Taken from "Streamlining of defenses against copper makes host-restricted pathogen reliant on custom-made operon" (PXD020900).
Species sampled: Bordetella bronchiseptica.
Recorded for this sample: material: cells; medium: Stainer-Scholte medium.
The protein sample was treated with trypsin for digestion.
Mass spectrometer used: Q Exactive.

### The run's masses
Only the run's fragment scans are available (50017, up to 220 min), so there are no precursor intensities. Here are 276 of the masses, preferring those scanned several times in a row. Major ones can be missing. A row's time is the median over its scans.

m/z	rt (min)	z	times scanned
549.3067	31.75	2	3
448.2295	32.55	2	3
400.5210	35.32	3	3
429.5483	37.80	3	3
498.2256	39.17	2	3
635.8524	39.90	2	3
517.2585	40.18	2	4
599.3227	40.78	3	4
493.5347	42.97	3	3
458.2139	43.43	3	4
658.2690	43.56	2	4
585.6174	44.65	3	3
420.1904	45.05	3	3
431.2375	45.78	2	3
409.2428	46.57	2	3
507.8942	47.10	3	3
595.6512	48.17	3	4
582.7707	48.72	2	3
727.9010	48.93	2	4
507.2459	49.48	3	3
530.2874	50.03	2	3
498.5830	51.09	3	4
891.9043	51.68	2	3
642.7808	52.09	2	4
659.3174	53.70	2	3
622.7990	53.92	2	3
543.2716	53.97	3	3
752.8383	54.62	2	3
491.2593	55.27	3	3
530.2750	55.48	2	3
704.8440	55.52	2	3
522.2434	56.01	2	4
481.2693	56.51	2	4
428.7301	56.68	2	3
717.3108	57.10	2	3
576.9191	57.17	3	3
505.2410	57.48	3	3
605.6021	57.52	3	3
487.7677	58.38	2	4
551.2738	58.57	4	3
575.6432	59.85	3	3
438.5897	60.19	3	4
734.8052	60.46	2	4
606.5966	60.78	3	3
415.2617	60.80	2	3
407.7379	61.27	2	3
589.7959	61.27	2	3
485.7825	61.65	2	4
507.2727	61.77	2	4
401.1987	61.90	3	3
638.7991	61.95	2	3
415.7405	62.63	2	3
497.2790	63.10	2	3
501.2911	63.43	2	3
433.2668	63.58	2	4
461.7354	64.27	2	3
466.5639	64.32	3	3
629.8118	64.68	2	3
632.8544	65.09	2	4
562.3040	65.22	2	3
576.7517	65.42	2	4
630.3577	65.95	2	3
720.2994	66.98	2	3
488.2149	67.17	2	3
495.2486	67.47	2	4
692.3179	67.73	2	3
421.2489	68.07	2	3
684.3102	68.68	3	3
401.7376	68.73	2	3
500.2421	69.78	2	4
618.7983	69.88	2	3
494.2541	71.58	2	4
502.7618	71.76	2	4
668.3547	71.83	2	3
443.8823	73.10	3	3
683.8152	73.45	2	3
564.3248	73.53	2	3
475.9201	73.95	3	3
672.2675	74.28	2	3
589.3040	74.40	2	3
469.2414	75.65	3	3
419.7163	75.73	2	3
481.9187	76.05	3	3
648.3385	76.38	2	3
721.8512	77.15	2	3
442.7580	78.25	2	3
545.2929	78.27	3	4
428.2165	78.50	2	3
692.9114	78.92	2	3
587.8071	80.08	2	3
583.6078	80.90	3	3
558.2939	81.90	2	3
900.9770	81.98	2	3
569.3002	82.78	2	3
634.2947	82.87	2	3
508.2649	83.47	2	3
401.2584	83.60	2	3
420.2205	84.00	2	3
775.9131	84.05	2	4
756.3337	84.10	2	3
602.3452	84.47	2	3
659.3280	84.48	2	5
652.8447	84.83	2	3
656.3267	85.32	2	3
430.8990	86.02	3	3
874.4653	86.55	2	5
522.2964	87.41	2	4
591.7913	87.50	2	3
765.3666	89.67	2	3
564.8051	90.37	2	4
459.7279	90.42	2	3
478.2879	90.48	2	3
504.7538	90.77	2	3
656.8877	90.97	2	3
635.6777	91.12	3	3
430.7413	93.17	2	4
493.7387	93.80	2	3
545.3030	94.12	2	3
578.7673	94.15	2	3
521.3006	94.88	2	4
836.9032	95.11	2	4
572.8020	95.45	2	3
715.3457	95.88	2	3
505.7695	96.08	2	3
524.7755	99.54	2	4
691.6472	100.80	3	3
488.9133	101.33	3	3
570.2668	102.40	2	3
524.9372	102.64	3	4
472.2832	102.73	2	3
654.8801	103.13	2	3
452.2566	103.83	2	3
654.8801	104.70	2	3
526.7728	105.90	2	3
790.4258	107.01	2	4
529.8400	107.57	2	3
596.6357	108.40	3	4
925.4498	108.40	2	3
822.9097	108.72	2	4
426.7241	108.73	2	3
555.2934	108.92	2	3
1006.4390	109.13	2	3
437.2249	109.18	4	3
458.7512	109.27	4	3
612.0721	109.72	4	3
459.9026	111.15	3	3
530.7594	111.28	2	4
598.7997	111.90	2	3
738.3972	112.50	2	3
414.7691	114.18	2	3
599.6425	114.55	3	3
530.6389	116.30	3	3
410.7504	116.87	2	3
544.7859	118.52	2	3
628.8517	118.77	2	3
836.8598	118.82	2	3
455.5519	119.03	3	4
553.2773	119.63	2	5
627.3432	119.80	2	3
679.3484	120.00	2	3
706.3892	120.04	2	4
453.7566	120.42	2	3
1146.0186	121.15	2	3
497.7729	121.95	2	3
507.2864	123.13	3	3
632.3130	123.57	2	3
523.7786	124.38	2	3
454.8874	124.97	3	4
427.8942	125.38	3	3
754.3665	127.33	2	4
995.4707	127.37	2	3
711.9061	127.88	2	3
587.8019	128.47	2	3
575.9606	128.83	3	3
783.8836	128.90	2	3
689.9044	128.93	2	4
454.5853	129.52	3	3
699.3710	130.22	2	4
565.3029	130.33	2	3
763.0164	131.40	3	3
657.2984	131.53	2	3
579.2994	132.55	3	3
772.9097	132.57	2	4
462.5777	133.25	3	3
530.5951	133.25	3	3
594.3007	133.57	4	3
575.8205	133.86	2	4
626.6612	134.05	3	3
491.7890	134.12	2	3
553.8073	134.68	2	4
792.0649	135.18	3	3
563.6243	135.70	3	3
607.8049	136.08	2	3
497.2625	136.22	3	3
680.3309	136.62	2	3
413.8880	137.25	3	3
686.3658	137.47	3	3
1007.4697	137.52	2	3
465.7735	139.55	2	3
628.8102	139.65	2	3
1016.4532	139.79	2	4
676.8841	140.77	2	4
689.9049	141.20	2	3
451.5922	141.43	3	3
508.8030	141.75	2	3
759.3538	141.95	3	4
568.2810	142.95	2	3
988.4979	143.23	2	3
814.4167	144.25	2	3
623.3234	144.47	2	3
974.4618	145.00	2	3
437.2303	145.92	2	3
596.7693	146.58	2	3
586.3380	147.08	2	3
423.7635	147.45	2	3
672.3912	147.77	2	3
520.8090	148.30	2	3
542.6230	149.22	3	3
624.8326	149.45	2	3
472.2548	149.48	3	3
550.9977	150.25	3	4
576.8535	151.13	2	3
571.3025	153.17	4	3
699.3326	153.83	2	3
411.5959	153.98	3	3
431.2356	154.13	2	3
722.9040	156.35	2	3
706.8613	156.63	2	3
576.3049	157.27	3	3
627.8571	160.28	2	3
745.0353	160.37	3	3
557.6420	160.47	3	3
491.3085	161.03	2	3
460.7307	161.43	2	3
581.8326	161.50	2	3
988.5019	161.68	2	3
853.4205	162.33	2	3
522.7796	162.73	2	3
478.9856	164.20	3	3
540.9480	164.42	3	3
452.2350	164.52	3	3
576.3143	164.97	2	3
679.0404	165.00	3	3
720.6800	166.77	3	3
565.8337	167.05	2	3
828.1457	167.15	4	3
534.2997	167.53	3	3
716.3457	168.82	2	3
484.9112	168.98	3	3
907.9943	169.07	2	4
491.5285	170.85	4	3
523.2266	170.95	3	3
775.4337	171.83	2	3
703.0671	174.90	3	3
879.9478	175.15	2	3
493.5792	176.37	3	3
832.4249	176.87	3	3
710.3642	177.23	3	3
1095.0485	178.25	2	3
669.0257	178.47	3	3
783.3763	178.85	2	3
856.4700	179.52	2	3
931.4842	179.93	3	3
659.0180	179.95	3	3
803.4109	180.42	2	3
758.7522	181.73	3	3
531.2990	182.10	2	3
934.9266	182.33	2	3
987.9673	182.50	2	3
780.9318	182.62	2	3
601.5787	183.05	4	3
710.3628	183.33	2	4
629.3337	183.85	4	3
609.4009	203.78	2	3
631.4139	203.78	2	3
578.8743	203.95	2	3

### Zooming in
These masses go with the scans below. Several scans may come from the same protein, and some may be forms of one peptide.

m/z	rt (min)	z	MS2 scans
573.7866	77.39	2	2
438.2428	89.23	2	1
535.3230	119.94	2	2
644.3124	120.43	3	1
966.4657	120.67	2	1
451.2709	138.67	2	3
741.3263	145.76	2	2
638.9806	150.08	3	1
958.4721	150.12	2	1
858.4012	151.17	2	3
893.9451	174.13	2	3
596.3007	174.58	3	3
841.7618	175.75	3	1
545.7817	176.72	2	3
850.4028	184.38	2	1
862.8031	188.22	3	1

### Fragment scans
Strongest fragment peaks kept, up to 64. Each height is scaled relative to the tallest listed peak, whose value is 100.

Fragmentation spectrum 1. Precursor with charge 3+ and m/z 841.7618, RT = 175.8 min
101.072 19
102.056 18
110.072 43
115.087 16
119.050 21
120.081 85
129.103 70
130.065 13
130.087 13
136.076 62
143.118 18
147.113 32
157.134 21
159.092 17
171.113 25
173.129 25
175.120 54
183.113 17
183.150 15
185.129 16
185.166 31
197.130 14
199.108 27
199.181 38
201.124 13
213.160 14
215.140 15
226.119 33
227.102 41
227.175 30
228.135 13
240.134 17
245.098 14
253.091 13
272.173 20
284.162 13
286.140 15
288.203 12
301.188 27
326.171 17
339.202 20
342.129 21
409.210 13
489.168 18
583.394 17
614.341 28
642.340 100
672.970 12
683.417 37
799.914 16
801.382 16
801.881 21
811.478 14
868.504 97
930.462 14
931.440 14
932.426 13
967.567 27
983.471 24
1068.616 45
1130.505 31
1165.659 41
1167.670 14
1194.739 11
Peak labels:
mz,ion
101.072,Q immonium
102.056,E immonium
120.081,F immonium
175.120,y1+
226.119,int GAP
288.203,y2+
326.171,int PEV
339.202,int GAIP
342.129,int PED
489.168,int PEDM[Oxidation]
614.341,a6+
642.340,b6+
683.417,y6+
811.478,y8+
868.504,y9+
967.567,y10+
983.471,b9+
1068.616,y11+
1130.505,b10+
1167.670,y12+
Likeliest peptide: FRD[Dehydrated]GAIPEDM[Oxidation]PEVTVGGAPQGILR
Certainty: 35%
Could also be: none found
Protein: Tyrosine--tRNA ligase (tyrS, Q7WFD0), if the peptide is right

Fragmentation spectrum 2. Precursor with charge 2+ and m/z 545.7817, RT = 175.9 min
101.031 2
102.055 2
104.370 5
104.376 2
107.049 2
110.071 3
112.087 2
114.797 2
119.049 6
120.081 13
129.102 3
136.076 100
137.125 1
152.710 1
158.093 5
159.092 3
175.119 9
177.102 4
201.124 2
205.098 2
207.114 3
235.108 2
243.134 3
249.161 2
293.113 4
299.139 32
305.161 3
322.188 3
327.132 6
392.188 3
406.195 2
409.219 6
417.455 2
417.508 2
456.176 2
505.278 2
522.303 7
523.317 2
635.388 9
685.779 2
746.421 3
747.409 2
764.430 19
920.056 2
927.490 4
Peak labels:
mz,ion
102.055,E immonium
112.087,R-NH3 immonium
120.081,F immonium
136.076,Y immonium
158.093,y1-NH3+
175.119,y1+
201.124,int LS
207.114,int SF-CO
235.108,int SF
243.134,int EL
293.113,int YE
299.139,a2+
305.161,y2-NH3+
322.188,y2+
327.132,b2+
392.188,y3-NH3+
406.195,int YEL
409.219,y3+
456.176,b3+
505.278,y4-NH3+
522.303,y4+
635.388,y5+
746.421,y6-H2O+
747.409,y6-NH3+
764.430,y6+
927.490,y7+
Likeliest peptide: YYELLSFR
Certainty: 99%
Could also be: none found
Protein: Tyrosine--tRNA ligase (tyrS, Q7WFD0)

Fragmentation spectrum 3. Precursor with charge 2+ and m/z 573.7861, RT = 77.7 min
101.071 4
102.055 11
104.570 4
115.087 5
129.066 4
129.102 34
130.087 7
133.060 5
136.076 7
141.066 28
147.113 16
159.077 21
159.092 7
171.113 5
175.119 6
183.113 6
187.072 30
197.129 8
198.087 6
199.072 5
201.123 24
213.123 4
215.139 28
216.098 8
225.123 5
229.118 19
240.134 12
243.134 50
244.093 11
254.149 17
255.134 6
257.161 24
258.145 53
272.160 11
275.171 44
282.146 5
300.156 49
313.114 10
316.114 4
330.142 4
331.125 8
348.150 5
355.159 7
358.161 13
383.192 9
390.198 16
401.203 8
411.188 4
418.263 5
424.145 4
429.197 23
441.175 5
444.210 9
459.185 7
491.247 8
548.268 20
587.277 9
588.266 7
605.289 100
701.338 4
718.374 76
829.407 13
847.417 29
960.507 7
Peak labels:
mz,ion
101.071,Q immonium
102.055,E immonium
129.102,y1-H2O+
130.087,y1-NH3+
147.113,y1+
159.077,a2+
171.113,int LG
187.072,b2+
198.087,int GGT-H2O
201.123,int DL-CO
215.139,int LE-CO
216.098,int GGT
225.123,int LE-H2O
229.118,int DL
243.134,int LE
244.093,int DQ
257.161,y2-H2O+
258.145,y2-NH3+
272.160,a3+
275.171,y2+
282.146,b3-H2O+
300.156,b3+
331.125,int GGTD
358.161,int DLE
390.198,y3+
401.203,a4+
411.188,b4-H2O+
429.197,b4+
491.247,y4+
548.268,y5+
587.277,y6-H2O+
588.266,y6-NH3+
605.289,y6+
718.374,y7+
829.407,y8-H2O+
847.417,y8+
960.507,y9+
Likeliest peptide: ADLELGGTDQK
Certainty: 99%
Could also be: none found
Protein: Tyrosine--tRNA ligase (tyrS, Q7WFD0)

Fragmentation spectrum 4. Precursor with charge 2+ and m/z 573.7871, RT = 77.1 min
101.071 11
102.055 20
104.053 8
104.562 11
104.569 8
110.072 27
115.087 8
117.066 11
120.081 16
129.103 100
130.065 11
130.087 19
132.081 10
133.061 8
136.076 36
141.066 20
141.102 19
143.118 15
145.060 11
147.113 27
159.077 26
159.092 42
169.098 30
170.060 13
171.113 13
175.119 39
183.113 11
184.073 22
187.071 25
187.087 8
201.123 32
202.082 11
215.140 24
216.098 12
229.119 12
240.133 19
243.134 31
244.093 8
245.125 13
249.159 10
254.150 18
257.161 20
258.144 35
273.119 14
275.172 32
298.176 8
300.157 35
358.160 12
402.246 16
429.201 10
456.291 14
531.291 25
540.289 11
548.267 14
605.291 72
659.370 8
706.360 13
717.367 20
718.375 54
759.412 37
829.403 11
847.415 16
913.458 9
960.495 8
Same precursor as scan 3. Recurring here: that scan's b4+, y1+, y2+, y5+, y6+, y7+, y8+ and y9+.
Peak labels:
mz,ion
101.071,Q immonium
102.055,E immonium
129.103,y1-H2O+
130.087,y1-NH3+
147.113,y1+
159.077,a2+
187.071,b2+
216.098,int GGT
257.161,y2-H2O+
258.144,y2-NH3+
275.172,y2+
300.157,b3+
358.160,int DLE
429.201,b4+
548.267,y5+
605.291,y6+
718.375,y7+
829.403,y8-H2O+
847.415,y8+
960.495,y9+
Likeliest peptide: ADLELGGTDQK
Certainty: 99%
Could also be: none found
Protein: Tyrosine--tRNA ligase (tyrS, Q7WFD0)

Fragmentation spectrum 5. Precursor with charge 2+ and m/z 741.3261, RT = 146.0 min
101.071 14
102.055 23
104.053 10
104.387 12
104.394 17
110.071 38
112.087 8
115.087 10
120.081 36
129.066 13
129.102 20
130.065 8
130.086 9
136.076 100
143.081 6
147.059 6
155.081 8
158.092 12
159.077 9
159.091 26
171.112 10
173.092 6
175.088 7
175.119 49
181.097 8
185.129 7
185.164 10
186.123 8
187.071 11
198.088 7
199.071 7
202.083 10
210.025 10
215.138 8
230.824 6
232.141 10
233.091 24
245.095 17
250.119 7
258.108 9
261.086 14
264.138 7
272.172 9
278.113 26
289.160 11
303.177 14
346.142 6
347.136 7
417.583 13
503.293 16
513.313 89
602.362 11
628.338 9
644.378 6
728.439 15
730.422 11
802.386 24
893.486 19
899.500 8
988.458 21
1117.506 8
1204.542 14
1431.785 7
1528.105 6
Peak labels:
mz,ion
101.071,int GA-CO
102.055,E immonium
112.087,R-NH3 immonium
129.066,int GA
136.076,Y immonium
158.092,y1-NH3+
159.091,W immonium
171.112,int LG
175.119,y1+
202.083,int NS
250.119,a2+
261.086,b2-NH3+
278.113,b2+
303.177,y3+
347.136,b3-H2O+
513.313,y5+
628.338,y6+
802.386,y7+
988.458,y8+
1117.506,y9+
1204.542,y10+
Likeliest peptide: YNSEWC[Propionamide]DPLGAR
Certainty: 90%
Could also be: none found
Protein: Tyrosine--tRNA ligase (tyrS, Q7WFD0)

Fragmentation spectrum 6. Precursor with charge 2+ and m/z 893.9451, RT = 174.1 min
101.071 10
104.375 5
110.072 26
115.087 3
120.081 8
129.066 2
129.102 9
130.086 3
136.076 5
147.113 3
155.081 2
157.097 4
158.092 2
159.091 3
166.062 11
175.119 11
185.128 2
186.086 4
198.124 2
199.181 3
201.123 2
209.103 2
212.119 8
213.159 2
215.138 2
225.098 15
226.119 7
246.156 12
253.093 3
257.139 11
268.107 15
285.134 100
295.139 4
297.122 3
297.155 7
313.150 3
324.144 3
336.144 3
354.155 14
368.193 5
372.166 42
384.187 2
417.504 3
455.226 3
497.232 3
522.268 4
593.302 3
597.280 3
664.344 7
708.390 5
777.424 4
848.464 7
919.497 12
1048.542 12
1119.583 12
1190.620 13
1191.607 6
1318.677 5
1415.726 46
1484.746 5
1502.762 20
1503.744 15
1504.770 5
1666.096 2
Peak labels:
mz,ion
101.071,Q immonium
110.072,H immonium
120.081,F immonium
158.092,y1-NH3+
175.119,y1+
185.128,int AL
198.124,int PQ-CO
225.098,int HS
226.119,int PQ
246.156,y2+
257.139,a2+
285.134,b2+
295.139,int SPQ-H2O
297.155,int PQA
313.150,int SPQ
354.155,b3-H2O+
368.193,int PQAA
372.166,b3+
384.187,int SPQA
497.232,int PQAAE
522.268,y4+
593.302,y5+
597.280,b5+
664.344,y6+
777.424,y7+
848.464,y8+
919.497,y9+
1048.542,y10+
1119.583,y11+
1190.620,y12+
1318.677,y13+
1415.726,y14+
1484.746,y15-H2O+
1502.762,y15+
Likeliest peptide: FHSPQAAEAALAAFEAR
Certainty: 99%
Could also be: none found
Protein: Tyrosine--tRNA ligase (tyrS, Q7WFD0)

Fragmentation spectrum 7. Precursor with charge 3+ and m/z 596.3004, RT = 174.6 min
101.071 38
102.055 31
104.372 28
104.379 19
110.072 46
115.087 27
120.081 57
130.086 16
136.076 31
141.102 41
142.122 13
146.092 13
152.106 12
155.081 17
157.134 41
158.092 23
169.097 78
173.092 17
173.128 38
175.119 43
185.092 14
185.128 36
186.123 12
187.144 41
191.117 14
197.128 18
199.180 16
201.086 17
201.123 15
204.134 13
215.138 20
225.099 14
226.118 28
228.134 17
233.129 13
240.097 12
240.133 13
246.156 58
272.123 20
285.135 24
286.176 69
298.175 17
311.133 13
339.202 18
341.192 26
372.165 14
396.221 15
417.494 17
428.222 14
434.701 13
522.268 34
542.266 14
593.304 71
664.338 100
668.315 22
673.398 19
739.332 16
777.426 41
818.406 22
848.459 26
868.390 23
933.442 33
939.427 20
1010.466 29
The same neutral mass as scan 6, at another charge and at about the same time. Shared peaks include that scan's b3+, y1+, y2+, y4+, y5+, y6+, y7+ and y8+.
Peak labels:
mz,ion
101.071,Q immonium
102.055,E immonium
110.072,H immonium
120.081,F immonium
158.092,y1-NH3+
175.119,y1+
246.156,y2+
272.123,int AAE
285.135,b2+
372.165,b3+
434.701,b8++
522.268,y4+
593.304,y5+
664.338,y6+
668.315,b6+
777.426,y7+
848.459,y8+
868.390,b8+
939.427,b9+
1010.466,b10+
Likeliest peptide: FHSPQAAEAALAAFEAR
Certainty: 99%
Could also be: none found
Protein: Tyrosine--tRNA ligase (tyrS, Q7WFD0)
Likely also present: ITTVQQAIDYINSHGK/3 at m/z 596.65, with y2+ 204.134, b2+ 215.138, y3+ 341.192, y4+ 428.222, y5+ 542.266, y8+ 933.442

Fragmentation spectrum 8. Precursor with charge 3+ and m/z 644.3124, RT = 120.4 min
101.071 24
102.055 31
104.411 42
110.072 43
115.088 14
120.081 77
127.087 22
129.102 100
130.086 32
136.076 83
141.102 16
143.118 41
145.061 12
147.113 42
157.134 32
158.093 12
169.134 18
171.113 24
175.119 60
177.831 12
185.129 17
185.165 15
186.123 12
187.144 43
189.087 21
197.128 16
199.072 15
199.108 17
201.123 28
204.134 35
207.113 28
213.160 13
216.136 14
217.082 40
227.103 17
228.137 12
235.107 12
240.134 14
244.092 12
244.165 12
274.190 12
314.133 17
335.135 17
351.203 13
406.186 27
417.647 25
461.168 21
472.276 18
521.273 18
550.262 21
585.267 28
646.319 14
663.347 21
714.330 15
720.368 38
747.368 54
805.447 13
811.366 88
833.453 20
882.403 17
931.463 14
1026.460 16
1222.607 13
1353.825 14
Peak labels:
mz,ion
102.055,E immonium
120.081,F immonium
129.102,y1-H2O+
130.086,y1-NH3+
136.076,Y immonium
147.113,y1+
186.123,y2-H2O+
199.108,b2-NH3+
204.134,y2+
216.136,b2+
314.133,int PES
335.135,int GNY
351.203,y3+
406.186,y7++
461.168,int PESM[Oxidation]
521.273,y5-CH4SO+
550.262,b5+
585.267,y5+
646.319,b6-NH3+
663.347,b6+
720.368,b7+
747.368,y7-CH4SO+
811.366,y7+
833.453,b8+
882.403,y8+
Likeliest peptide: SKGNYIGISEAPESM[Oxidation]FGK
Certainty: 99%
Could also be: none found
Protein: Tyrosine--tRNA ligase (tyrS, Q7WFD0)

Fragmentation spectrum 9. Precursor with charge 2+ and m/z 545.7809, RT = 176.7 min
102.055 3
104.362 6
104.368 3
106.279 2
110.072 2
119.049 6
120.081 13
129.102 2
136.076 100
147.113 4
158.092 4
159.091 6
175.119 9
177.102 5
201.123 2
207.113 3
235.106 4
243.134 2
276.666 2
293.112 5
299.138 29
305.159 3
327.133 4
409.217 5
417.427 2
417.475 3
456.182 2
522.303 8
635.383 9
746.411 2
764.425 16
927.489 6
The same precursor as scan 2. Shared peaks include that scan's b2+, b3+, y1+, y3+, y4+, y5+, y6+ and y7+.
Peak labels:
mz,ion
102.055,E immonium
120.081,F immonium
136.076,Y immonium
158.092,y1-NH3+
175.119,y1+
201.123,int LS
207.113,int SF-CO
235.106,int SF
243.134,int EL
293.112,int YE
299.138,a2+
305.159,y2-NH3+
327.133,b2+
409.217,y3+
456.182,b3+
522.303,y4+
635.383,y5+
746.411,y6-H2O+
764.425,y6+
927.489,y7+
Likeliest peptide: YYELLSFR
Certainty: 99%
Could also be: none found
Protein: Tyrosine--tRNA ligase (tyrS, Q7WFD0)

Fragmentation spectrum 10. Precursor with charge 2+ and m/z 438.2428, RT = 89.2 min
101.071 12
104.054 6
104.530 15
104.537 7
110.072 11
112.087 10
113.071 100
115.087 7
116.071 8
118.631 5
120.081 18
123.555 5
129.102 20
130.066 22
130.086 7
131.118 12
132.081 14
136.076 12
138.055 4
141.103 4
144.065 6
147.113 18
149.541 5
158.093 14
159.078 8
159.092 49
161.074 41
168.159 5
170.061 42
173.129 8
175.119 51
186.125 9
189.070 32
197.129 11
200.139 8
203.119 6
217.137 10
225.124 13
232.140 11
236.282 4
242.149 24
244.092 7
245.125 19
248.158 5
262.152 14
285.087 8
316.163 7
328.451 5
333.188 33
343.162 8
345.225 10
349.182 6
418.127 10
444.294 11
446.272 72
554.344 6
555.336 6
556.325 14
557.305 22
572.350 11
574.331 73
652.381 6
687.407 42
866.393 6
Peak labels:
mz,ion
101.071,Q immonium
104.054,M immonium
112.087,R-NH3 immonium
158.093,y1-NH3+
159.078,int AS
161.074,a2+
175.119,y1+
189.070,b2+
242.149,int IQ
245.125,y2-NH3+
262.152,y2+
316.163,y3-NH3+
333.188,y3+
446.272,y4+
556.325,y5-H2O+
557.305,y5-NH3+
574.331,y5+
Likeliest peptide: GMIQLASR
Certainty: 99%
Could also be: none found
Protein: Tyrosine--tRNA ligase (tyrS, Q7WFD0)

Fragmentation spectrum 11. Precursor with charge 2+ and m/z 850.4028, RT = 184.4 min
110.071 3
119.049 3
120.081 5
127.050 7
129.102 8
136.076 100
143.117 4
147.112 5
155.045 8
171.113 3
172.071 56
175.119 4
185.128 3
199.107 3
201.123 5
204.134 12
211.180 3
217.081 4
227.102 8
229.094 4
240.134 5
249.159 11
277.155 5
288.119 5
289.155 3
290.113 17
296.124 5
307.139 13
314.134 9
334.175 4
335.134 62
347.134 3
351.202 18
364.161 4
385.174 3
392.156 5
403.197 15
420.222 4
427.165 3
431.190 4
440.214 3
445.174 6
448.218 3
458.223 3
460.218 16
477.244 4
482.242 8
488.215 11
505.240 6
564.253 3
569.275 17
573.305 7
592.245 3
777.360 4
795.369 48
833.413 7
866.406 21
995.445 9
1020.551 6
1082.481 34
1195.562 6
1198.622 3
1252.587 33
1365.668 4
Relative to scan 8, this peptide measures about 231.12 Da lighter. Recurring here: that scan's y1+, y2+ and y3+.
Peak labels:
mz,ion
120.081,F immonium
129.102,y1-H2O+
136.076,Y immonium
143.117,int IG-CO
147.112,y1+
155.045,b2-NH3+
171.113,int IG
172.071,b2+
199.107,int PE-CO
201.123,int IS
204.134,y2+
217.081,int SE
227.102,int PE
249.159,int YI-CO
277.155,int YI
288.119,int SEA
296.124,int PES-H2O
307.139,a3+
314.134,int PES
334.175,y3-NH3+
335.134,b3+
351.202,y3+
420.222,a4+
431.190,b4-NH3+
445.174,int PESM
448.218,b4+
477.244,a5+
482.242,y4+
488.215,b5-NH3+
505.240,b5+
569.275,y5+
592.245,int PESMF
777.360,y7-H2O+
795.369,y7+
866.406,y8+
995.445,y9+
1082.481,y10+
1195.562,y11+
1252.587,y12+
1365.668,y13+
Likeliest peptide: GNYIGISEAPESMFGK
Certainty: 99%
Could also be: none found
Protein: Tyrosine--tRNA ligase (tyrS, Q7WFD0)

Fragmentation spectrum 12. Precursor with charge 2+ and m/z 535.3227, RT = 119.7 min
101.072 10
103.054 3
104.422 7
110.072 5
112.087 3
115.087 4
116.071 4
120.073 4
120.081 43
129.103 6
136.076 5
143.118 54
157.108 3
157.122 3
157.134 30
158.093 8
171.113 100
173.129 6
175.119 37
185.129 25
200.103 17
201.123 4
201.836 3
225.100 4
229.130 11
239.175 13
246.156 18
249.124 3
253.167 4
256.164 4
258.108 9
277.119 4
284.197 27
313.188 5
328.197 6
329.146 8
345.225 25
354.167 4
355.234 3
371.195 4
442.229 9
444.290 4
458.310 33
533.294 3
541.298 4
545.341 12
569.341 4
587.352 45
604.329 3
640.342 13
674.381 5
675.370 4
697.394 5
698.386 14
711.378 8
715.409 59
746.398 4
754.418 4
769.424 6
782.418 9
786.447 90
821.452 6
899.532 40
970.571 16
Peak labels:
mz,ion
101.072,Q immonium
112.087,R-NH3 immonium
143.118,a2+
157.108,y1-H2O+
157.134,int AL-CO
158.093,y1-NH3+
171.113,b2+
175.119,y1+
185.129,int AL
200.103,int AQ
229.130,y2-NH3+
246.156,y2+
256.164,int ALA
258.108,int QE
284.197,b3+
313.188,int LAQ
328.197,y3-NH3+
329.146,int AQE
345.225,y3+
355.234,b4+
371.195,int QEI
442.229,int LAQE
458.310,y4+
569.341,y5-H2O+
587.352,y5+
697.394,y6-H2O+
698.386,y6-NH3+
715.409,y6+
769.424,y7-NH3+
786.447,y7+
899.532,y8+
970.571,y9+
Likeliest peptide: VALAQEIVAR
Certainty: 99%
Could also be: none found
Protein: Tyrosine--tRNA ligase (tyrS, Q7WFD0)

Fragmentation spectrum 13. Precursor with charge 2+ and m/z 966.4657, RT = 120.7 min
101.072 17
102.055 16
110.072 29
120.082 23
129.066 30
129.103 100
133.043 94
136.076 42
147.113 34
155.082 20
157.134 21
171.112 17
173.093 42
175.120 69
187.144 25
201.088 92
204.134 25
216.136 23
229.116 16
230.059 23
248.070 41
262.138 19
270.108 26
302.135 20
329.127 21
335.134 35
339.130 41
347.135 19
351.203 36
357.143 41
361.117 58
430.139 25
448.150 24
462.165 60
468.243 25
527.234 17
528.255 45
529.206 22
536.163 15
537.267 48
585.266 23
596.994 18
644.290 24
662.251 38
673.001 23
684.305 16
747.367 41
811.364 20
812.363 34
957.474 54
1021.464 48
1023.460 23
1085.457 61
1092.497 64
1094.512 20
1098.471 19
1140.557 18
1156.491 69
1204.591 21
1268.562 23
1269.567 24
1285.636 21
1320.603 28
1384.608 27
Peak labels:
mz,ion
102.055,E immonium
120.082,F immonium
129.103,y1-H2O+
136.076,Y immonium
147.113,y1+
204.134,y2+
216.136,b2+
351.203,y3+
585.266,y5+
747.367,y7-CH4SO+
811.364,y7+
812.363,y7+ isotope
1098.471,y10+
1204.591,y12-CH4SO+
1268.562,y12+
1269.567,y12+ isotope
Likeliest peptide: SKGNYIGISEAPESM[Oxidation]FGK at M+1
Certainty: 85%
Could also be: none found
Protein: Tyrosine--tRNA ligase (tyrS, Q7WFD0)

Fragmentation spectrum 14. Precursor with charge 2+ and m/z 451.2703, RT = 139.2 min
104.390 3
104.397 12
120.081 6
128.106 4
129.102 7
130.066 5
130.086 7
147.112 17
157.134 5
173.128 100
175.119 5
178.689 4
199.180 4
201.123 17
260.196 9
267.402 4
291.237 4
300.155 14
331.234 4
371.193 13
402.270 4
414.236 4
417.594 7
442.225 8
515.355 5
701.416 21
Peak labels:
mz,ion
129.102,y1-H2O+
130.086,y1-NH3+
147.112,y1+
173.128,a2+
201.123,b2+
260.196,y2+
300.155,int LAD
331.234,y3+
371.193,int ADIA
402.270,y4+
515.355,y5+
701.416,y7+
Likeliest peptide: SLADIAALK
Certainty: 99%
Could also be: none found
Protein: Tyrosine--tRNA ligase (tyrS, Q7WFD0)

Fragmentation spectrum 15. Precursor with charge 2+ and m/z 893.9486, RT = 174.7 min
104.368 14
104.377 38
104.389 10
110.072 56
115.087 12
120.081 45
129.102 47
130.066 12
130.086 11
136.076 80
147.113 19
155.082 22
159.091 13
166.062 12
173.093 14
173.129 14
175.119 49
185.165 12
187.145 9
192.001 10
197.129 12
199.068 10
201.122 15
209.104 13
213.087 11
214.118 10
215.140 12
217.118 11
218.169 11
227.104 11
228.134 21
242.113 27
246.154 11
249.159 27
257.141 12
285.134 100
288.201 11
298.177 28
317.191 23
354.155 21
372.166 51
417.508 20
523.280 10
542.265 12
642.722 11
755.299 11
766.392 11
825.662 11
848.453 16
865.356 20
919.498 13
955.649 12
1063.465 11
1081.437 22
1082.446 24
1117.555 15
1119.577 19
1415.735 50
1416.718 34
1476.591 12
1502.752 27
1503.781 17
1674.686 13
Same neutral mass as scan 7, in a different charge state and at about the same time. Recurring here: that scan's b2+, b3+, y1+, y2+ and y8+.
Peak labels:
mz,ion
110.072,H immonium
120.081,F immonium
175.119,y1+
246.154,y2+
257.141,a2+
285.134,b2+
354.155,b3-H2O+
372.166,b3+
848.453,y8+
919.498,y9+
1119.577,y11+
1415.735,y14+
1502.752,y15+
Likeliest peptide: FHSPQAAEAALAAFEAR
Certainty: 90%
Could also be: none found
Protein: Tyrosine--tRNA ligase (tyrS, Q7WFD0)

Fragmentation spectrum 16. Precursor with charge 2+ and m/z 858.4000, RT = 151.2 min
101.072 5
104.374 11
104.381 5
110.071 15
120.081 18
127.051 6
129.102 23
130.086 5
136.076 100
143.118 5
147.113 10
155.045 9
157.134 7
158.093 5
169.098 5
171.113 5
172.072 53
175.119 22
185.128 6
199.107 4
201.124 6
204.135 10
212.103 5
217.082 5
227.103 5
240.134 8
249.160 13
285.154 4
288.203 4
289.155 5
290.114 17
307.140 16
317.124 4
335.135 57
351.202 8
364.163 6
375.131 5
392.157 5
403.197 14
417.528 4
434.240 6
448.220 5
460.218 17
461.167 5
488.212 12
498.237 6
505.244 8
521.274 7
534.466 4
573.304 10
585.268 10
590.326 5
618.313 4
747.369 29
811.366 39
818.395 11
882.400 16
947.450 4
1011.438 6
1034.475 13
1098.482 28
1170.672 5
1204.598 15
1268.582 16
Compared with scan 11, the neutral mass is about 15.99 Da heavier. The peaks in common include scan 11's b2+, b3+, b4+, b5+, y1+, y2+ and y3+. Shifted by that mass: that scan's y4+ to 498.237, y5+ to 585.268, y7+ to 811.366, y8+ to 882.400, y9+ to 1011.438.
Peak labels:
mz,ion
120.081,F immonium
129.102,y1-H2O+
130.086,y1-NH3+
136.076,Y immonium
143.118,int IG-CO
147.113,y1+
155.045,b2-NH3+
169.098,int AP
171.113,int IG
172.072,b2+
199.107,int PE-CO
201.124,int IS
204.135,y2+
217.082,int SE
227.103,int PE
307.140,a3+
317.124,b3-H2O+
335.135,b3+
351.202,y3+
434.240,y4-CH4SO+
448.220,b4+
461.167,int PESM[Oxidation]
488.212,b5-NH3+
498.237,y4+
505.244,b5+
521.274,y5-CH4SO+
585.268,y5+
747.369,y7-CH4SO+
811.366,y7+
882.400,y8+
947.450,y9-CH4SO+
1011.438,y9+
1034.475,y10-CH4SO+
1098.482,y10+
1268.582,y12+
Likeliest peptide: GNYIGISEAPESM[Oxidation]FGK
Certainty: 99%
Could also be: none found
Protein: Tyrosine--tRNA ligase (tyrS, Q7WFD0)

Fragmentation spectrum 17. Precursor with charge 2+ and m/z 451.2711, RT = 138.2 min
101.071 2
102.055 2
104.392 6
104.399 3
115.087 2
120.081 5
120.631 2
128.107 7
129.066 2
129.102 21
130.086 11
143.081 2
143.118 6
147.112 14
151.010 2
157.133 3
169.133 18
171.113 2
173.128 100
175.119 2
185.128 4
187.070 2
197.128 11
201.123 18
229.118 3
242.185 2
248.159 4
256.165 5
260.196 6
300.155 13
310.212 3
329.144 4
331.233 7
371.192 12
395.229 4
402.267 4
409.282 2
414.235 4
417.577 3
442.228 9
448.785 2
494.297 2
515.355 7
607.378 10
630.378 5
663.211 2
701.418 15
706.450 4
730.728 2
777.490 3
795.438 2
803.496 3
The same precursor as scan 14. Recurring here: scan 14's b2+, y1+, y2+, y3+, y4+, y5+ and y7+.
Peak labels:
mz,ion
115.087,int AA-CO
129.102,y1-H2O+
130.086,y1-NH3+
143.081,int AA
147.112,y1+
157.133,int LA-CO
173.128,a2+
185.128,int LA
187.070,int AD
201.123,b2+
229.118,int DI
242.185,y2-H2O+
256.165,int IAA
260.196,y2+
300.155,int LAD
331.233,y3+
371.192,int ADIA
402.267,y4+
515.355,y5+
630.378,y6+
701.418,y7+
Likeliest peptide: SLADIAALK
Certainty: 99%
Could also be: none found
Protein: Tyrosine--tRNA ligase (tyrS, Q7WFD0)

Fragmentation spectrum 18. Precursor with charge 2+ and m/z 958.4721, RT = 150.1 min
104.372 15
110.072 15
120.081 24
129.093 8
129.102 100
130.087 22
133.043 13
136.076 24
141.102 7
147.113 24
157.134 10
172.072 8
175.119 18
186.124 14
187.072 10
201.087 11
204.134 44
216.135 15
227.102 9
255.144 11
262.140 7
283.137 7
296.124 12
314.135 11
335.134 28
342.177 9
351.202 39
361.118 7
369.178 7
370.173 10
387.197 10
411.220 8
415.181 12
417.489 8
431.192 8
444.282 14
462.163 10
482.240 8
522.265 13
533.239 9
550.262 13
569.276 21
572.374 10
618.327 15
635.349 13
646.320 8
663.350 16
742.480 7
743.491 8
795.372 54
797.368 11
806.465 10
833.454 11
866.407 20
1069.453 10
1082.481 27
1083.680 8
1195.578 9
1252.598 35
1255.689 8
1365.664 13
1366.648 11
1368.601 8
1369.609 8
Peak labels:
mz,ion
120.081,F immonium
129.102,y1-H2O+
130.087,y1-NH3+
136.076,Y immonium
147.113,y1+
172.072,int GN
186.124,y2-H2O+
201.087,int EA
204.134,y2+
216.135,b2+
227.102,int PE
255.144,b3-H2O+
296.124,int PES-H2O
314.135,int PES
335.134,int GNY
351.202,y3+
370.173,b4-NH3+
387.197,b4+
482.240,y4+
522.265,a5+
533.239,b5-NH3+
550.262,b5+
569.276,y5+
635.349,a6+
646.320,b6-NH3+
663.350,b6+
795.372,y7+
833.454,b8+
866.407,y8+
1082.481,y10+
1195.578,y11+
1252.598,y12+
1365.664,y13+
Likeliest peptide: SKGNYIGISEAPESMFGK at M+1
Certainty: 99%
Could also be: none found
Protein: Tyrosine--tRNA ligase (tyrS, Q7WFD0)

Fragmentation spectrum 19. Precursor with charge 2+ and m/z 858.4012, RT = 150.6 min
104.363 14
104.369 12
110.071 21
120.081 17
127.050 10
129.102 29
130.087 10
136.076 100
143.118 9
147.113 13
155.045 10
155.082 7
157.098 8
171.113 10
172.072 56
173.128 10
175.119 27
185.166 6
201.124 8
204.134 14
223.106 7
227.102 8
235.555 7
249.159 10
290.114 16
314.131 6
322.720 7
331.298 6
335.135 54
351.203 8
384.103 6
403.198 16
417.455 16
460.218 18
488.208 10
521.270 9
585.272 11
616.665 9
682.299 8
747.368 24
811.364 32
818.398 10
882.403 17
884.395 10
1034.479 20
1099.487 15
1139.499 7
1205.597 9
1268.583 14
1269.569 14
Same precursor as scan 16. Recurring here: scan 16's b3+, y1+, y2+, y3+, y5+, y7+, y8+ and y12+.
Peak labels:
mz,ion
120.081,F immonium
129.102,y1-H2O+
130.087,y1-NH3+
136.076,Y immonium
143.118,int IG-CO
147.113,y1+
155.045,b2-NH3+
171.113,int IG
172.072,b2+
173.128,int IS-CO
201.124,int IS
204.134,y2+
227.102,int PE
335.135,b3+
351.203,y3+
521.270,y5-CH4SO+
585.272,y5+
747.368,y7-CH4SO+
811.364,y7+
882.403,y8+
1034.479,y10-CH4SO+
1268.583,y12+
Likeliest peptide: GNYIGISEAPESM[Oxidation]FGK
Certainty: 99%
Could also be: none found
Protein: Tyrosine--tRNA ligase (tyrS, Q7WFD0)

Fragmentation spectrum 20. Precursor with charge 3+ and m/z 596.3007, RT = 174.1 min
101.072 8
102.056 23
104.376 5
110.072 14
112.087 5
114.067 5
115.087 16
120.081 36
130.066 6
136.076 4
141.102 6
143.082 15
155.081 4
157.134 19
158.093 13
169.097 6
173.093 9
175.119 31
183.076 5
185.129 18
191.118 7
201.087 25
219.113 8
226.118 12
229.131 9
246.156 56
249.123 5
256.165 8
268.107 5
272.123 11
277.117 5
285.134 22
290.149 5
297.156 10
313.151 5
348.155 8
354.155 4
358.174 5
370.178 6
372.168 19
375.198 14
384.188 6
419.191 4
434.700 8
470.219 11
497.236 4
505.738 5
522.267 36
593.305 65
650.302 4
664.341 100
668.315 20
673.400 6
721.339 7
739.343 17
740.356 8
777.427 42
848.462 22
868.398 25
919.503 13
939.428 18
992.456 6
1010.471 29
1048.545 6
The same precursor as scan 7. The peaks in common include scan 7's b10+, y1+, y2+, y4+, y5+, y6+, y7+ and y8+.
Peak labels:
mz,ion
101.072,Q immonium
102.056,E immonium
110.072,H immonium
112.087,R-NH3 immonium
115.087,int AA-CO
120.081,F immonium
143.082,int AA
157.134,int AL-CO
158.093,y1-NH3+
173.093,int AE-CO
175.119,y1+
183.076,int AE-H2O
185.129,int AL
191.118,int AF-CO
201.087,int AE
219.113,int AF
226.118,int PQ
229.131,y2-NH3+
246.156,y2+
249.123,int FE-CO
256.165,int AAL
272.123,int AAE
277.117,int FE
285.134,b2+
290.149,int AAF
297.156,y5++
313.151,int SPQ
348.155,int AFE
354.155,b3-H2O+
358.174,y3-NH3+
370.178,b7++
372.168,b3+
375.198,y3+
384.188,int SPQA
419.191,int AAFE
434.700,b8++
470.219,b9++
497.236,int PQAAE
505.738,b10++
522.267,y4+
593.305,y5+
650.302,b6-H2O+
664.341,y6+
668.315,b6+
721.339,b7-H2O+
777.427,y7+
848.462,y8+
868.398,b8+
919.503,y9+
939.428,b9+
992.456,b10-H2O+
1010.471,b10+
1048.545,y10+
Likeliest peptide: FHSPQAAEAALAAFEAR
Certainty: 99%
Could also be: none found
Protein: Tyrosine--tRNA ligase (tyrS, Q7WFD0)

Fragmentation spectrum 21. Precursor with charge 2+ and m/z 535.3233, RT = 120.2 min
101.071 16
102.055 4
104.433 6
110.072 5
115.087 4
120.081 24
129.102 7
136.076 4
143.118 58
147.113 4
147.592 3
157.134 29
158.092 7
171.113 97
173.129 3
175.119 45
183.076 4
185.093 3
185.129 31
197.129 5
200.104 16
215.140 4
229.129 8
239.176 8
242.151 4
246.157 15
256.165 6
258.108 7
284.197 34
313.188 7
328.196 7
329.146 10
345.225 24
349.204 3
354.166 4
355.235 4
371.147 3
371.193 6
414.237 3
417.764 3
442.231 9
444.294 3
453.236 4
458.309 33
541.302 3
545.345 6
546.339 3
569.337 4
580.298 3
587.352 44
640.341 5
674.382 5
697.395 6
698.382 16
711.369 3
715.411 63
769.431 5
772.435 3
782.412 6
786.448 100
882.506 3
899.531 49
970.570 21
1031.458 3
The same precursor as scan 12. Shared peaks include scan 12's y2+, y3+, y4+, y5+, y6+, y7+, y8+ and y9+.
Peak labels:
mz,ion
101.071,Q immonium
102.055,E immonium
143.118,a2+
157.134,int AL-CO
158.092,y1-NH3+
171.113,b2+
175.119,y1+
185.129,int AL
200.104,int AQ
229.129,y2-NH3+
246.157,y2+
256.165,int ALA
258.108,int QE
284.197,b3+
313.188,int LAQ
328.196,y3-NH3+
329.146,int AQE
345.225,y3+
349.204,y6-H2O++
355.235,b4+
371.193,int QEI
442.231,int LAQE
458.309,y4+
569.337,y5-H2O+
587.352,y5+
697.395,y6-H2O+
698.382,y6-NH3+
715.411,y6+
786.448,y7+
882.506,y8-NH3+
899.531,y8+
970.570,y9+
Likeliest peptide: VALAQEIVAR
Certainty: 99%
Could also be: none found
Protein: Tyrosine--tRNA ligase (tyrS, Q7WFD0)

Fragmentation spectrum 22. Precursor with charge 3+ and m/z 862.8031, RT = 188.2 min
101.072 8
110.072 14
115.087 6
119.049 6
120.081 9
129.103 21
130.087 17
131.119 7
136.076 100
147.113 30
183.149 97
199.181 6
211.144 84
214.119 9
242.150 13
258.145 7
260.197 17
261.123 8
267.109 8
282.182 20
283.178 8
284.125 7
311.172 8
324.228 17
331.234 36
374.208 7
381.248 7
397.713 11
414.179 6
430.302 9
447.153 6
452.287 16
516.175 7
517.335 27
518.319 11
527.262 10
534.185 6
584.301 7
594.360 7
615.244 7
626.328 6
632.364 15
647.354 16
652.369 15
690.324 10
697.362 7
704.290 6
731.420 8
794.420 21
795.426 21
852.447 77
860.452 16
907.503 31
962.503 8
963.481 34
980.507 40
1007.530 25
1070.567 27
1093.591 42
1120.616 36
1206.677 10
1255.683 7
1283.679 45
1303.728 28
Peak labels:
mz,ion
101.072,Q immonium
110.072,H immonium
120.081,F immonium
129.103,y1-H2O+
130.087,y1-NH3+
136.076,Y immonium
147.113,y1+
183.149,int PI-CO
211.144,int PI
214.119,b3+
242.150,int LQ
258.145,int SVA
260.197,y2+
261.123,int YP
267.109,int HE
282.182,int PIA
283.178,a4+
311.172,b4+
324.228,int PLL
331.234,y3+
374.208,int LYP
381.248,int VPIA
414.179,int HEF
430.302,y4+
452.287,int PLLQ
517.335,y5+
527.262,int HEFL
594.360,b7+
632.364,y6+
647.354,int PIAVHE
652.369,y12++
731.420,b8+
795.426,y7+
852.447,y8+
962.503,y9-H2O+
963.481,y9-NH3+
980.507,y9+
1007.530,b10+
1093.591,y10+
1120.616,b11+
1206.677,y11+
1255.683,a12+
1283.679,b12+
1303.728,y12+
Likeliest peptide: GGVPIAVHEFLYPLLQGYDSVALK
Certainty: 99%
Could also be: none found
Protein: Tyrosine--tRNA ligase (tyrS, Q7WFD0)

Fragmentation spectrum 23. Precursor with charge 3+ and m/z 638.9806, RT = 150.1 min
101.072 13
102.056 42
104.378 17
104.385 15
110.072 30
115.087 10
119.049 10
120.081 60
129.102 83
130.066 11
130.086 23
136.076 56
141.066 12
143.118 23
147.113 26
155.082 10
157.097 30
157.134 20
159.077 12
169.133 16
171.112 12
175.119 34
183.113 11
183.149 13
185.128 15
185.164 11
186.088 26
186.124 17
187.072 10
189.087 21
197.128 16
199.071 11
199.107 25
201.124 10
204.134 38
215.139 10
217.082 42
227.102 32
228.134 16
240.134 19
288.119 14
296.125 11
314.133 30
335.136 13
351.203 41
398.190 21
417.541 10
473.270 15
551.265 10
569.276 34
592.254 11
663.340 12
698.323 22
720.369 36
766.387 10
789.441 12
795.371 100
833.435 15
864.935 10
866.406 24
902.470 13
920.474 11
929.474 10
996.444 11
Relative to scan 8, this peptide measures about 16.00 Da lighter. The peaks in common include that scan's b6+, b7+, y1+, y2+ and y3+. Moved by the same mass, divided by the ion's charge: scan 8's y5+ to 569.276, y7+ to 795.371, y7++ to 398.190, y8+ to 866.406.
Peak labels:
mz,ion
102.056,E immonium
120.081,F immonium
129.102,y1-H2O+
130.086,y1-NH3+
136.076,Y immonium
143.118,int IG-CO
147.113,y1+
171.112,int IG
183.113,int IS-H2O
186.124,y2-H2O+
189.087,int SE-CO
199.071,int SE-H2O
199.107,b2-NH3+
201.124,int IS
204.134,y2+
217.082,int SE
227.102,int PE
288.119,int SEA
296.125,int PES-H2O
314.133,int PES
335.136,int GNY
351.203,y3+
398.190,y7++
551.265,y5-H2O+
569.276,y5+
663.340,b6+
698.323,y6+
720.369,b7+
795.371,y7+
866.406,y8+
902.470,b9-H2O+
920.474,b9+
Likeliest peptide: SKGNYIGISEAPESMFGK
Certainty: 99%
Could also be: none found
Protein: Tyrosine--tRNA ligase (tyrS, Q7WFD0)

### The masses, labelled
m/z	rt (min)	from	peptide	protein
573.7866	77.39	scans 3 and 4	ADLELGGTDQK	tyrS
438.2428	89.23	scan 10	GMIQLASR	tyrS
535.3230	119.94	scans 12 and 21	VALAQEIVAR	tyrS
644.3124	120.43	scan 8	SKGNYIGISEAPESM[Oxidation]FGK	tyrS
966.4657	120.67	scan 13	SKGNYIGISEAPESM[Oxidation]FGK at M+1	tyrS
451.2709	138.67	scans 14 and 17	SLADIAALK	tyrS
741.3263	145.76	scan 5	YNSEWC[Propionamide]DPLGAR	tyrS
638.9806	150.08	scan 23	SKGNYIGISEAPESMFGK	tyrS
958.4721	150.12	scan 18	SKGNYIGISEAPESMFGK at M+1	tyrS
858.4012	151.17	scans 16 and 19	GNYIGISEAPESM[Oxidation]FGK	tyrS
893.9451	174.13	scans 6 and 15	FHSPQAAEAALAAFEAR	tyrS
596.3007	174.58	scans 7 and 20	FHSPQAAEAALAAFEAR	tyrS
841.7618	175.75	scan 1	FRD[Dehydrated]GAIPEDM[Oxidation]PEVTVGGAPQGILR (only a guess)	tyrS, if the peptide is right
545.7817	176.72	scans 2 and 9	YYELLSFR	tyrS
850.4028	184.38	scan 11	GNYIGISEAPESMFGK	tyrS
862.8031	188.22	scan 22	GGVPIAVHEFLYPLLQGYDSVALK	tyrS

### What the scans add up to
- Scans 2, 3, 4, 5, 6, 7, 8, 9, 10, 11, 12, 13, 14, 15, 16, 17, 18, 19, 20, 21, 22 and 23: 10 peptides of Tyrosine--tRNA ligase (tyrS, Q7WFD0). These scans cover residues 133-152, 170-204, 242-259, 271-287 and 301-327 of its 409 residues. Scan 1 may belong here too.